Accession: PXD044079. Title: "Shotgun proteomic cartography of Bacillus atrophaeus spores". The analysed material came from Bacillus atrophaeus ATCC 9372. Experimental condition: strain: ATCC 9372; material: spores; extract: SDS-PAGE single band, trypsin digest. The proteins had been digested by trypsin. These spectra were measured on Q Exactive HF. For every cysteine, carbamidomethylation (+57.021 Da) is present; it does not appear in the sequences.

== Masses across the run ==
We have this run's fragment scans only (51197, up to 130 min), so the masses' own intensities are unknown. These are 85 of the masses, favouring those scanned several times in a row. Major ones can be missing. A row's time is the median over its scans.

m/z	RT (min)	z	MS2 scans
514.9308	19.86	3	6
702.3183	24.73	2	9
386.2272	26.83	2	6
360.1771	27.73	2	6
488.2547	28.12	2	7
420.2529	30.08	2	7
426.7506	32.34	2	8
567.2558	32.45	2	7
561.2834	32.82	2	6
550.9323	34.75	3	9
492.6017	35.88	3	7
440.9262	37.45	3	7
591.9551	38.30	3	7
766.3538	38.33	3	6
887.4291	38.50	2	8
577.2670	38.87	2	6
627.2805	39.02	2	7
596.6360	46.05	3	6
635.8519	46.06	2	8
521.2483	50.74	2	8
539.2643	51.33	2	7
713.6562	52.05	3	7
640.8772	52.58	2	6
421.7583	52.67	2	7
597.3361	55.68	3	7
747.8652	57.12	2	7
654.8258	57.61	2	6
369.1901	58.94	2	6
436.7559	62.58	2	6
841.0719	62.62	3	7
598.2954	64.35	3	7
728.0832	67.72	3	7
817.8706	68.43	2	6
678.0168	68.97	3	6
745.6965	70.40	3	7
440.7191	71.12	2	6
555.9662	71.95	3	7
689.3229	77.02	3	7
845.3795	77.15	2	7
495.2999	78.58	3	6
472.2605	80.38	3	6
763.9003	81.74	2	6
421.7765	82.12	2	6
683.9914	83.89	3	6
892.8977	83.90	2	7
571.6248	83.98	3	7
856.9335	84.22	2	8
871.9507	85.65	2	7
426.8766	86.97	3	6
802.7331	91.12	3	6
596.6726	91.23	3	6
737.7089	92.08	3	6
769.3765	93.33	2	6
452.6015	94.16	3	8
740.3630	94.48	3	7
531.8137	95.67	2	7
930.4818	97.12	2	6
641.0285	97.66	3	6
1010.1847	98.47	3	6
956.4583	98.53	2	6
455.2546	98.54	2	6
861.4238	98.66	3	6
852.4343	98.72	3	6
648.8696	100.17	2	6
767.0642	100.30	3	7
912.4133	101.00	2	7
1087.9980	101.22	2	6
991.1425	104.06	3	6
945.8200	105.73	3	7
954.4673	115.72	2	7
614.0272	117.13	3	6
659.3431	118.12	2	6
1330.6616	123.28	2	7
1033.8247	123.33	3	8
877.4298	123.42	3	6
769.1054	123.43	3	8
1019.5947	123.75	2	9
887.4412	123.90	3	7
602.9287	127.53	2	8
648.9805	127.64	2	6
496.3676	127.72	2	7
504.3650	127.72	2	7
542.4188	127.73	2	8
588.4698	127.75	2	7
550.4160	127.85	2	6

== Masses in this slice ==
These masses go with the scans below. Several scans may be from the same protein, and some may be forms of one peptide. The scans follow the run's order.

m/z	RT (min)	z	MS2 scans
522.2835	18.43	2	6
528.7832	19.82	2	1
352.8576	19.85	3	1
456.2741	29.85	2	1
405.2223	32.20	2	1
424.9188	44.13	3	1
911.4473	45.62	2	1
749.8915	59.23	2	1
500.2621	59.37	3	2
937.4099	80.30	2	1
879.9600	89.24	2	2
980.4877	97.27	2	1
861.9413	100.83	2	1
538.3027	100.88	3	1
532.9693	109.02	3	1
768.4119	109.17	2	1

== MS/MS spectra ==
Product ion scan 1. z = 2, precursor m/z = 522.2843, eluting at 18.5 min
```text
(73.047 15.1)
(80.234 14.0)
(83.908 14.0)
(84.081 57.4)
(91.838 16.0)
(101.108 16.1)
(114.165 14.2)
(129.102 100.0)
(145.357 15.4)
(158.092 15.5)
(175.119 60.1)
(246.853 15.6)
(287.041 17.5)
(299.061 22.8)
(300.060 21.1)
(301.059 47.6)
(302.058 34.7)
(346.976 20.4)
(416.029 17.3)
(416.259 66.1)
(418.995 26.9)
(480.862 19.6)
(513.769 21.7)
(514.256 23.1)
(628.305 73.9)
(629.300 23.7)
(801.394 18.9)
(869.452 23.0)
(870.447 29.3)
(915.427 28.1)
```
Likeliest peptide: LDRENGALR - outside chance; or GVAREDIQR - outside chance
More than one peptide fits the precursor and some of the fragments.
Protein: Acetyltransferase (BATR1942_16980, A0ABM5M292), if the peptide is right
Labelled peaks for the leading candidate:
mz,ion
158.09,y1-NH3
175.12,y1
416.26,y4
513.77,precursor-NH3++
514.26,b4
628.31,b5
869.45,b8

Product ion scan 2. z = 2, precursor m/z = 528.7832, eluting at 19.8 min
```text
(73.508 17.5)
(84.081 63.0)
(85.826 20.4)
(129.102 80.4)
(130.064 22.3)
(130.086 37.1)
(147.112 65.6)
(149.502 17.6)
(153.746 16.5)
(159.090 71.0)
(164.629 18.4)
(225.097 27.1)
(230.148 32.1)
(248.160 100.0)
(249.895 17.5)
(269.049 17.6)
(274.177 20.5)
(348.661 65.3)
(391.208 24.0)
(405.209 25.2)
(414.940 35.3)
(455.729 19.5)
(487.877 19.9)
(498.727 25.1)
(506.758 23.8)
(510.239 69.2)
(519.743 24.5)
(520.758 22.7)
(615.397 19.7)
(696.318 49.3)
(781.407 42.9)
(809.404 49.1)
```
Likeliest peptide: SREHWLTK - secure
Protein: Acetyltransferase (BATR1942_16980, A0ABM5M292)
Labelled peaks:
mz,ion
84.08,immonium K-NH3
129.10,y1-H2O
130.09,y1-NH3
147.11,y1
159.09,immonium W
230.15,y2-H2O
248.16,y2
348.66,b5++
405.21,b6++
455.73,b7++
510.24,b4
696.32,b5
781.41,a6
809.40,b6

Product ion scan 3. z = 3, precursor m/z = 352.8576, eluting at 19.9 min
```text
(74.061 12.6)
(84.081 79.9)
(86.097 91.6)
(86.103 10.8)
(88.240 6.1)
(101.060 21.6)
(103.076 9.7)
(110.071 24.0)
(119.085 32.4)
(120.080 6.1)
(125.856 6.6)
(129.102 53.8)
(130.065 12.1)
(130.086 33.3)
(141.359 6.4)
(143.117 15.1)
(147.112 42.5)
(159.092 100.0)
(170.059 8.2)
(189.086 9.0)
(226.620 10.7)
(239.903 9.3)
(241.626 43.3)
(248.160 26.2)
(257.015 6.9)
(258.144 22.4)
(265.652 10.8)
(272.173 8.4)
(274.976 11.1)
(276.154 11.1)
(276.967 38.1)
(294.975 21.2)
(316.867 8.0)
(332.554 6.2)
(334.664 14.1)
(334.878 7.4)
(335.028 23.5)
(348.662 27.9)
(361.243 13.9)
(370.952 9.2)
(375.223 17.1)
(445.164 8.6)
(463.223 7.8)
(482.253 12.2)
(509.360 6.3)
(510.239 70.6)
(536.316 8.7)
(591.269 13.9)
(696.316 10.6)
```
Same neutral mass as scan 2, in a different charge state and at about the same time. Shared peaks include scan 2's b4, b5, b5++, y1 and y2.
Likeliest peptide: SREHWLTK - secure
Protein: Acetyltransferase (BATR1942_16980, A0ABM5M292)
Labelled peaks:
mz,ion
74.06,y1++
84.08,immonium K-NH3
86.10,immonium L/I
110.07,immonium H
129.10,y1-H2O
130.09,y1-NH3
147.11,y1
159.09,immonium W
248.16,y2
265.65,y4-NH3++
348.66,b5++
361.24,y3
510.24,b4
696.32,b5

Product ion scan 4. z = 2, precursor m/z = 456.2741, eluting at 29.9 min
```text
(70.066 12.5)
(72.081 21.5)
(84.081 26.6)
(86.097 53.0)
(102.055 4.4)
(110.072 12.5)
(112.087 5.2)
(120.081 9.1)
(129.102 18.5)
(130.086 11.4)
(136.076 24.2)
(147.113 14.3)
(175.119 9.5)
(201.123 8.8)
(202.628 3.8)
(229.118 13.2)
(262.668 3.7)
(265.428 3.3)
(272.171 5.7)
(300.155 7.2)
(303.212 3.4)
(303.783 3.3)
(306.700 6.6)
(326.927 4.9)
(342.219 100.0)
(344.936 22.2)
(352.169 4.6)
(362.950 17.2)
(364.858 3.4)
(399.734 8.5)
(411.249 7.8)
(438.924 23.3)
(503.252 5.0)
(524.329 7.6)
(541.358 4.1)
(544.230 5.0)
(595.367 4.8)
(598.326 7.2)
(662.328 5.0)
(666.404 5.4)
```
Likeliest peptide: LDAAIRPR - secure
Protein: Acetyltransferase (BATR1942_16980, A0ABM5M292)
Labelled peaks:
mz,ion
70.07,immonium P
86.10,immonium L/I
112.09,immonium R-NH3
175.12,y1
201.12,a2
229.12,b2
262.67,y4-NH3++
272.17,y2
300.16,b3
306.70,y5++
342.22,y6++
399.73,y7++
411.25,y3-NH3
524.33,y4-NH3
541.36,y4
595.37,y5-NH3
666.40,y6-NH3

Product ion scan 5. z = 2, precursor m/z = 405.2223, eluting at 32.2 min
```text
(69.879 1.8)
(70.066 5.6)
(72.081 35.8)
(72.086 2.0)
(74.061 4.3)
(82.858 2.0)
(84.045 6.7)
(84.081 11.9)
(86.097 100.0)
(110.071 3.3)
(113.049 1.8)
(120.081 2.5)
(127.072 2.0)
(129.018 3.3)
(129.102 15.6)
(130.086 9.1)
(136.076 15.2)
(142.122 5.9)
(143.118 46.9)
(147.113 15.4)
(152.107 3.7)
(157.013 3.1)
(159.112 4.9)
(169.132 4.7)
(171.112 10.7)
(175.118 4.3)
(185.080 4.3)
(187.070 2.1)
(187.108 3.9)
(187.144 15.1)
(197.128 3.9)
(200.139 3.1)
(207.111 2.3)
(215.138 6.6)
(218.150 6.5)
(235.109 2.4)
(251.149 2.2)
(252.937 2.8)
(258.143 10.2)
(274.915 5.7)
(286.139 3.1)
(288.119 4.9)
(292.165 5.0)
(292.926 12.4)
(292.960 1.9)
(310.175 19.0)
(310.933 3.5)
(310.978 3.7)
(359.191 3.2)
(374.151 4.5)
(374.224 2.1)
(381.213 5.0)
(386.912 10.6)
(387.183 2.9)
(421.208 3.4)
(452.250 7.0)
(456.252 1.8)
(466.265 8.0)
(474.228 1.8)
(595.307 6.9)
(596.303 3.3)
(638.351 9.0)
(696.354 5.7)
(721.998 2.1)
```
Likeliest peptide: LTEGVYK - secure
Protein: PadC (BATR1942_13925, A0ABN3ZHA9)
Labelled peaks:
mz,ion
72.08,immonium V
74.06,immonium T
84.05,immonium E-H2O
84.08,immonium K-NH3
86.10,immonium L/I
129.10,y1-H2O
130.09,y1-NH3
136.08,immonium Y
147.11,y1
187.07,internal EG
187.14,a2
197.13,b2-H2O
215.14,b2
286.14,internal EGV
288.12,internal TEG
292.17,y2-H2O
310.18,y2
387.18,internal TEGV
466.27,y4
595.31,y5
696.35,y6
Probable co-eluting peptide: AVSVAYAK, 2+, precursor 404.73. Ions: b2 171.11, y2 218.15, b3 258.14, y3 381.21, y4 452.25, y6 638.35

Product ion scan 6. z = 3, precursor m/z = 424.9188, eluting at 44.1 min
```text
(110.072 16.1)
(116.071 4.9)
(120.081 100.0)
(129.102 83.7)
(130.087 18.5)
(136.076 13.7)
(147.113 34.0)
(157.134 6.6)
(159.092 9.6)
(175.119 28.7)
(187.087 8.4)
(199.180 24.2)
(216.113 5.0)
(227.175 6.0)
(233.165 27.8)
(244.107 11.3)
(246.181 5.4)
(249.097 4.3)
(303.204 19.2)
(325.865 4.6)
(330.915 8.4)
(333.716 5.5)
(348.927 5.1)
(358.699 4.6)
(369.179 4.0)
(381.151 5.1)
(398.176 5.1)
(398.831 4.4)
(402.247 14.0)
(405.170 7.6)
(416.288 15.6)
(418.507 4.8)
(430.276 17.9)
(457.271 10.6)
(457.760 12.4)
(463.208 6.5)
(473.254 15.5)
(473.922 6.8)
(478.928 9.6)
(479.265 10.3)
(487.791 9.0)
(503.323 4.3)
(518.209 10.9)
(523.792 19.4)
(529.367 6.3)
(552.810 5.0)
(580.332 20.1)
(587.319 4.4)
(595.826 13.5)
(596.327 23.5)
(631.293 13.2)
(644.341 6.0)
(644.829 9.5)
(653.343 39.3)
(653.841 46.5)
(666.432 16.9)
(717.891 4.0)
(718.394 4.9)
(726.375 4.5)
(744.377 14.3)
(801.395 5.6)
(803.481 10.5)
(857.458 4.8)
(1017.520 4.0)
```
Likeliest peptide: ILDQHHIIGVK - secure
Protein: Acetyltransferase (BATR1942_16980, A0ABM5M292)
Labelled peaks:
mz,ion
110.07,immonium H
129.10,y1-H2O
130.09,y1-NH3
147.11,y1
199.18,a2
227.18,b2
246.18,y2
303.20,y3
333.72,y6++
381.15,internal DQH
402.25,y7++
416.29,y4
457.76,y8-NH3++
518.21,internal DQHH
523.79,y9++
529.37,y5
580.33,y10++
666.43,y6
726.38,b6-H2O
744.38,b6
803.48,y7
857.46,b7

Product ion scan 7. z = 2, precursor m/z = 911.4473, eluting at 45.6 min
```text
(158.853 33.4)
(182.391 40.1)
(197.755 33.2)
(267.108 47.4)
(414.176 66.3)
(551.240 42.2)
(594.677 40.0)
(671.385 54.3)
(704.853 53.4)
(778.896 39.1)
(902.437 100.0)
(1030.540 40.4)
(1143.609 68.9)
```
Likeliest peptide: EHFHQLEETPGTIQR - probable
Protein: Acetyltransferase (BATR1942_16980, A0ABM5M292)
Labelled peaks:
mz,ion
267.11,b2
414.18,b3
551.24,b4
671.39,y6
704.85,y12++
902.44,precursor-H2O++
1143.61,y10

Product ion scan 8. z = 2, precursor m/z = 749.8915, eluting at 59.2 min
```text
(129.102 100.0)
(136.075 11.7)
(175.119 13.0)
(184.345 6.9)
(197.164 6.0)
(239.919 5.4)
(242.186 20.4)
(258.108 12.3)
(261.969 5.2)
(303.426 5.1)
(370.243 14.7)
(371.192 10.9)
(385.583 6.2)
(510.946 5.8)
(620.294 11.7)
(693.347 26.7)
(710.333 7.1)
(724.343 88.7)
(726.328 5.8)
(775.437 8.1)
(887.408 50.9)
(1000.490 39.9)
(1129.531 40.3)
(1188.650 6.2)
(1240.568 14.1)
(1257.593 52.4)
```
Likeliest peptide: IKQELYPYSMAR - secure
Protein: Acetyltransferase (BATR1942_16980, A0ABM5M292)
Labelled peaks:
mz,ion
136.08,immonium Y
175.12,y1
242.19,b2
258.11,internal QE
370.24,b3
371.19,internal QEL
620.29,y10-H2O++
693.35,y11++
724.34,y6
775.44,b6
887.41,y7
1000.49,y8
1129.53,y9
1240.57,y10-NH3
1257.59,y10

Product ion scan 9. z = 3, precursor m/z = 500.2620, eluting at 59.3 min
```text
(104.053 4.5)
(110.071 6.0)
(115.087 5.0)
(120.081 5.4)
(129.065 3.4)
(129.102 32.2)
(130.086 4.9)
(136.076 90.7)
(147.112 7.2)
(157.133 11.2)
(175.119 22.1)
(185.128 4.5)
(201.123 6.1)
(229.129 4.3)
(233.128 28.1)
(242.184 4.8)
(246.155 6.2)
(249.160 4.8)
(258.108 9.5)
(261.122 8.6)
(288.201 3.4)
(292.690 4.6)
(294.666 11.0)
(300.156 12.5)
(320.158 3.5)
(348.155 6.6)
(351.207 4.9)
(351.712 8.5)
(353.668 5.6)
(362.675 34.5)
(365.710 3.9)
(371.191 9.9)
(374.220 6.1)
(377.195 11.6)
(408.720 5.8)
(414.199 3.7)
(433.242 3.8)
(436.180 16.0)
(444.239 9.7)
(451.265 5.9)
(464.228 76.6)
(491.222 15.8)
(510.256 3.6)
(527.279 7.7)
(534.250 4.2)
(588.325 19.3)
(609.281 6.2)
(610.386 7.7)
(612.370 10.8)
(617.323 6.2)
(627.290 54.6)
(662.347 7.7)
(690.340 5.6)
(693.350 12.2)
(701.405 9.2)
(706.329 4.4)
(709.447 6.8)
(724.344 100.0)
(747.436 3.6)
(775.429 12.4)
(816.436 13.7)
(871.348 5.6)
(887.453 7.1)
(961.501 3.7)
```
The same neutral mass as scan 8, at another charge and at about the same time. The peaks in common include that scan's b2, b6, y1, y6 and y11++.
Likeliest peptide: IKQELYPYSMAR - secure
Protein: Acetyltransferase (BATR1942_16980, A0ABM5M292)
Labelled peaks:
mz,ion
104.05,immonium M
136.08,immonium Y
175.12,y1
229.13,y2-NH3
233.13,internal YP-CO
242.18,b2
246.16,y2
258.11,internal QE
261.12,internal YP
348.16,internal PYS
353.67,y6-H2O++
362.68,y6++
371.19,internal QEL
377.20,y3
464.23,y4
609.28,y5-H2O
612.37,b5
627.29,y5
693.35,y11++
706.33,y6-H2O
724.34,y6
747.44,a6
775.43,b6

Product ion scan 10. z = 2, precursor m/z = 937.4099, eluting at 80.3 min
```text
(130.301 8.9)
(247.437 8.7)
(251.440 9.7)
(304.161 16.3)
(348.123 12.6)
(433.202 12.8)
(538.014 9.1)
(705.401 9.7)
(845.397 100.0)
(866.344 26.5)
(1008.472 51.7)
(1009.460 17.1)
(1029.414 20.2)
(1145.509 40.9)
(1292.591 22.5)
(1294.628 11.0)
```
Likeliest peptide: MSEYAFHYPLSDEER - secure
Protein: Acetyltransferase (BATR1942_16980, A0ABM5M292)
Labelled peaks:
mz,ion
304.16,y2
348.12,b3
433.20,y3
845.40,y7
866.34,b7
1008.47,y8
1029.41,b8
1145.51,y9
1292.59,y10

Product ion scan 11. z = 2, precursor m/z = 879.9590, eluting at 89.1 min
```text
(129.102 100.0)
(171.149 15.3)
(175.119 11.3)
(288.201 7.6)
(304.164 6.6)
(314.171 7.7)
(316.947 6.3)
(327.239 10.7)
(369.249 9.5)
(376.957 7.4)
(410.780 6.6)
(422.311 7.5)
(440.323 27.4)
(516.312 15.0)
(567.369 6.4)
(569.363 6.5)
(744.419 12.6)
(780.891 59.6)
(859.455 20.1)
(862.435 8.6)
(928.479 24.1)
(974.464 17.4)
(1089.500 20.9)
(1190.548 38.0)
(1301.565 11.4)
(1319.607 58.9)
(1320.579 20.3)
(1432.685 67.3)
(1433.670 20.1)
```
Likeliest peptide: VVKLETDDDLDEVLR - secure
Protein: Acetyltransferase (BATR1942_16980, A0ABM5M292)
Labelled peaks:
mz,ion
171.15,a2
175.12,y1
288.20,y2
327.24,b3
422.31,b4-H2O
440.32,b4
516.31,y4
569.36,b5
744.42,y6
780.89,y13++
859.46,y7
974.46,y8
1089.50,y9
1190.55,y10
1301.57,y11-H2O
1319.61,y11
1432.69,y12

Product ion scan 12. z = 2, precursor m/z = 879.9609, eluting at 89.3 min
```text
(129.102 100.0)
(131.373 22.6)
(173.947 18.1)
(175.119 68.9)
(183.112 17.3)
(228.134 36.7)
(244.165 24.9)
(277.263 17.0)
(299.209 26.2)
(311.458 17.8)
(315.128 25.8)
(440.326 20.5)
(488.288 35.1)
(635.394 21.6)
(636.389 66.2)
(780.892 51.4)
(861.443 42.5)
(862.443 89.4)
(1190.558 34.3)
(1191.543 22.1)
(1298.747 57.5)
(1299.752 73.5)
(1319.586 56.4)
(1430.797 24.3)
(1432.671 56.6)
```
The same precursor as scan 11 and at about the same time. Shared peaks include scan 11's b4, y1, y10, y11, y12 and y13++.
Likeliest peptide: VVKLETDDDLDEVLR - probable
Protein: Acetyltransferase (BATR1942_16980, A0ABM5M292)
Labelled peaks:
mz,ion
175.12,y1
440.33,b4
780.89,y13++
1190.56,y10
1319.59,y11
1432.67,y12

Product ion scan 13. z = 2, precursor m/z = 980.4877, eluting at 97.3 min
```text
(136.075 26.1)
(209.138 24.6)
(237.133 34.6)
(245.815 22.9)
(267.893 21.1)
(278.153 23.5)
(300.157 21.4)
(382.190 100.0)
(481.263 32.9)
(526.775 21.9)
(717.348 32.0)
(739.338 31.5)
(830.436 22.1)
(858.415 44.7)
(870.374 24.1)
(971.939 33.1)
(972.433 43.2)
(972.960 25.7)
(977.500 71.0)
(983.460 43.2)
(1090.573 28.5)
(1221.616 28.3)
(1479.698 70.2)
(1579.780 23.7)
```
Likeliest peptide: IMHVEEMIFLNQEAQK - secure
Protein: Acetyltransferase (BATR1942_16980, A0ABM5M292)
Labelled peaks:
mz,ion
209.14,internal HV-CO
237.13,internal HV
382.19,b3
481.26,b4
717.35,y6
739.34,b6
830.44,y7
858.42,y14++
870.37,b7
977.50,y8
983.46,b8
1090.57,y9
1221.62,y10
1479.70,y12

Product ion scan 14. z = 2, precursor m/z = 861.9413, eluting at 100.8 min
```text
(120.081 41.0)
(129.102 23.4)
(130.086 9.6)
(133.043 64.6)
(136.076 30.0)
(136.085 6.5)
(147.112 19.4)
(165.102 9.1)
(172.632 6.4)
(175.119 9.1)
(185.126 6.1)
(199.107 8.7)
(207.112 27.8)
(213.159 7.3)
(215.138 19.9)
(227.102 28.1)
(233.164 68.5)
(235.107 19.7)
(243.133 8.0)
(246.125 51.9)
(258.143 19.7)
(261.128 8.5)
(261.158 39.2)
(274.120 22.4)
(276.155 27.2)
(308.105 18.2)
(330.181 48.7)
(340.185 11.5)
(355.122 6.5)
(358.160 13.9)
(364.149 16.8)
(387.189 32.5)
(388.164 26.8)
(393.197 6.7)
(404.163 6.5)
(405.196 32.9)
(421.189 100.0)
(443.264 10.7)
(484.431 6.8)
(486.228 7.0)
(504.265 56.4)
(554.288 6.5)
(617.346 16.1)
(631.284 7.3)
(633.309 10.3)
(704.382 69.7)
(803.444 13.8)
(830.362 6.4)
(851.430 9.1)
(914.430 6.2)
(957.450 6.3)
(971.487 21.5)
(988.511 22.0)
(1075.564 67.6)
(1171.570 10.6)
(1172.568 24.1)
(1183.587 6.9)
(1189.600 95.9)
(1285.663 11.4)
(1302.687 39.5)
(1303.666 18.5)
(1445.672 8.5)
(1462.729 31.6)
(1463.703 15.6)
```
Likeliest peptide: LFCLNSQGVSIVEEK - secure
Protein: Acetyltransferase (BATR1942_16980, A0ABM5M292)
Labelled peaks:
mz,ion
120.08,immonium F
129.10,y1-H2O
130.09,y1-NH3
133.04,immonium C(cam)
147.11,y1
213.16,internal IV
233.16,a2
246.13,internal CL-CO
258.14,y2-H2O
261.16,b2
274.12,internal CL
276.16,y2
308.11,internal FC
358.16,internal VEE
387.19,y3-H2O
388.16,y3-NH3
393.20,a3
405.20,y3
421.19,b3
504.27,y4
617.35,y5
631.28,b5-NH3
704.38,y6
803.44,y7
971.49,y9-NH3
988.51,y9
1075.56,y10
1172.57,y11-NH3
1189.60,y11
1285.66,y12-NH3
1302.69,y12
1445.67,y13-NH3
1462.73,y13

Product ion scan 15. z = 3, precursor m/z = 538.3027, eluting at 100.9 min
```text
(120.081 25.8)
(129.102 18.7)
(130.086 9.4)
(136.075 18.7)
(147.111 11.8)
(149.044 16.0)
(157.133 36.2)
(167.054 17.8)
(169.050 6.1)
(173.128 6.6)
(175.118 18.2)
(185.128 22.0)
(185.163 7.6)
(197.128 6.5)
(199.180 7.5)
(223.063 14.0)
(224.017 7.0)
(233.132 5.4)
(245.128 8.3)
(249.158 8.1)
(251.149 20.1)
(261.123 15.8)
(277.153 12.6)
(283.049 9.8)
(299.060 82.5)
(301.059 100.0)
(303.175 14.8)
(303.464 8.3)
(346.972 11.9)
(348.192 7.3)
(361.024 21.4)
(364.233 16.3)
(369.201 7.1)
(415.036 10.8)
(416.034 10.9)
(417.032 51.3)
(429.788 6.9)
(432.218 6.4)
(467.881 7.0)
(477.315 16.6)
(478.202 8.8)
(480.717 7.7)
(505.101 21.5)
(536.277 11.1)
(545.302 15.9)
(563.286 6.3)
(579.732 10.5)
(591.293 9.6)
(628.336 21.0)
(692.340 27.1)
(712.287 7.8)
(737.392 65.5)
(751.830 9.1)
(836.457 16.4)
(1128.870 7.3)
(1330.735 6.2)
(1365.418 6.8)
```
Likeliest peptide: LHIIPFTVM(ox)LEQR - secure
Protein: Acetyltransferase (BATR1942_16980, A0ABM5M292)
Labelled peaks:
mz,ion
120.08,immonium F
175.12,y1
251.15,b2
303.18,y2
364.23,b3
432.22,y3
477.32,b4
545.30,y4
628.34,y5-CH4SO
692.34,y5

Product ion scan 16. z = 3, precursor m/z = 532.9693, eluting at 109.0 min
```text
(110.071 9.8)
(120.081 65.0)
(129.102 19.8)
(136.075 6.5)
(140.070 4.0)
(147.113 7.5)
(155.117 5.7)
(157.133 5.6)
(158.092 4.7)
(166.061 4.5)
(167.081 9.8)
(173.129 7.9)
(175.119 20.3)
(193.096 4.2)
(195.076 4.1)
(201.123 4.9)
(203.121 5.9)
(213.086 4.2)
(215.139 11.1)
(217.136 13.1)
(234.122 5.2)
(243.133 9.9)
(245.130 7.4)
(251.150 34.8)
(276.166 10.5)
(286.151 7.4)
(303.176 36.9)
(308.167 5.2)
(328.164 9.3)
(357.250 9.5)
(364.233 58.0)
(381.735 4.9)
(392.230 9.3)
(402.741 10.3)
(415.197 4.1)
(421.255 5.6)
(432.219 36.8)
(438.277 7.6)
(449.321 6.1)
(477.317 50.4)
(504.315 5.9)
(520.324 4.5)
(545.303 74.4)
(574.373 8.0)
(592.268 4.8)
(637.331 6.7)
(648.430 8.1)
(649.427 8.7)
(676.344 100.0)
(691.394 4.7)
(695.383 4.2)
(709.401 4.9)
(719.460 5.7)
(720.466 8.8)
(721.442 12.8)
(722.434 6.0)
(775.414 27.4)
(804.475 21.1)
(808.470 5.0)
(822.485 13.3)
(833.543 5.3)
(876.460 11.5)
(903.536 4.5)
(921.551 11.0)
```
Against scan 15, this peptide measures about 16.00 Da lighter. Shared peaks include scan 15's b2, b3, b4, y1, y2, y3 and y4. Moved by the same mass: that scan's y5 to 676.34.
Likeliest peptide: LHIIPFTVMLEQR - secure
Protein: Acetyltransferase (BATR1942_16980, A0ABM5M292)
Labelled peaks:
mz,ion
110.07,immonium H
120.08,immonium F
158.09,y1-NH3
173.13,internal TV-CO
175.12,y1
201.12,internal TV
215.14,internal LE-CO
243.13,internal LE
245.13,internal PF
251.15,b2
286.15,y2-NH3
303.18,y2
364.23,b3
402.74,b7-H2O++
415.20,y3-NH3
432.22,y3
449.32,a4
477.32,b4
545.30,y4
574.37,b5
676.34,y5
721.44,b6
775.41,y6
804.48,b7-H2O
822.49,b7
876.46,y7
903.54,b8-H2O
921.55,b8
Probable co-eluting peptide: GIHLVFDQSVFPLK, 3+, precursor 533.97. Ions: y1 147.11, y3 357.25, b4 421.26, y4 504.32, b5 520.32

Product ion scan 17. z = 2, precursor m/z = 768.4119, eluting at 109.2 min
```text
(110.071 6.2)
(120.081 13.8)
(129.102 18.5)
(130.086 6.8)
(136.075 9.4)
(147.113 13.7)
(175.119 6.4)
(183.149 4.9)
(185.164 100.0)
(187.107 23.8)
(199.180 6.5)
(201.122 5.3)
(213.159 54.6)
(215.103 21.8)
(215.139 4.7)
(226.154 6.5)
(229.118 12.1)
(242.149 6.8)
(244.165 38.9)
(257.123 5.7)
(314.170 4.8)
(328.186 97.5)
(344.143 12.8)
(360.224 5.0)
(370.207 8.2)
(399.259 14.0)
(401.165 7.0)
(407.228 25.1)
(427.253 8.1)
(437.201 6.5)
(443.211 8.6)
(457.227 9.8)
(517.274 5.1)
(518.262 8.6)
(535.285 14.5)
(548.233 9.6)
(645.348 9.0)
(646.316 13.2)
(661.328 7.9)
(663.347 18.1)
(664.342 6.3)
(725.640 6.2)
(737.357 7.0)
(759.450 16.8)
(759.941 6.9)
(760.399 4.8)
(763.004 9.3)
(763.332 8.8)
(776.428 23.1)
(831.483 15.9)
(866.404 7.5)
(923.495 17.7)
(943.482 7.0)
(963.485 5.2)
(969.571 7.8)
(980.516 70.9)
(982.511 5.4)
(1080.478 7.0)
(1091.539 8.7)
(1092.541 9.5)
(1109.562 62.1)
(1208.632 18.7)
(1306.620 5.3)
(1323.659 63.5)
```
Likeliest peptide: IVDVEGFLQQYPK - secure
Protein: Acetyltransferase (BATR1942_16980, A0ABM5M292)
Labelled peaks:
mz,ion
120.08,immonium F
129.10,y1-H2O
130.09,y1-NH3
136.08,immonium Y
147.11,y1
185.16,a2
187.11,internal VD-CO
201.12,internal VE-CO
213.16,b2
215.10,internal VD
226.15,y2-H2O
229.12,internal VE
242.15,internal LQ
244.17,y2
257.12,internal QQ
314.17,internal VDV
328.19,b3
344.14,internal DVE
370.21,internal LQQ
399.26,a4
401.17,internal DVEG
407.23,y3
427.25,b4
443.21,internal VDVE
517.27,y4-H2O
518.26,y4-NH3
535.29,y4
646.32,y5-NH3
663.35,y5
776.43,y6
923.50,y7
963.49,y8-NH3
980.52,y8
1091.54,y9-H2O
1092.54,y9-NH3
1109.56,y9
1208.63,y10
1306.62,y11-NH3
1323.66,y11

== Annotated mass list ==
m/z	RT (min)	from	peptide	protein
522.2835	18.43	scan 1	LDRENGALR (only a guess)	Acetyltransferase (A0ABM5M292), if the peptide is right
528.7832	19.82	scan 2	SREHWLTK	Acetyltransferase (A0ABM5M292)
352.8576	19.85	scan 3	SREHWLTK	Acetyltransferase (A0ABM5M292)
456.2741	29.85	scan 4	LDAAIRPR	Acetyltransferase (A0ABM5M292)
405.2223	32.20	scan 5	LTEGVYK	PadC (A0ABN3ZHA9)
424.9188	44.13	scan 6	ILDQHHIIGVK	Acetyltransferase (A0ABM5M292)
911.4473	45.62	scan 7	EHFHQLEETPGTIQR	Acetyltransferase (A0ABM5M292)
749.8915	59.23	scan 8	IKQELYPYSMAR	Acetyltransferase (A0ABM5M292)
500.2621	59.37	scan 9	IKQELYPYSMAR	Acetyltransferase (A0ABM5M292)
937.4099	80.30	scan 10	MSEYAFHYPLSDEER	Acetyltransferase (A0ABM5M292)
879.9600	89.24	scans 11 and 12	VVKLETDDDLDEVLR	Acetyltransferase (A0ABM5M292)
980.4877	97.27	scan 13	IMHVEEMIFLNQEAQK	Acetyltransferase (A0ABM5M292)
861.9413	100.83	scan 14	LFCLNSQGVSIVEEK	Acetyltransferase (A0ABM5M292)
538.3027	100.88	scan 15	LHIIPFTVM(ox)LEQR	Acetyltransferase (A0ABM5M292)
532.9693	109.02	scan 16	LHIIPFTVMLEQR	Acetyltransferase (A0ABM5M292)
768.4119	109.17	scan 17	IVDVEGFLQQYPK	Acetyltransferase (A0ABM5M292)

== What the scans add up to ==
- Scans 2, 3, 4, 6, 7, 8, 9, 10, 11, 12, 13, 14, 15, 16 and 17: 11 peptides of Acetyltransferase (BATR1942_16980, A0ABM5M292). These scans cover residues 4-33, 39-49, 58-70, 140-154, 182-189, 218-233, 268-292, 314-328 and 370-377 of its 385 residues. Scan 1 may belong here too.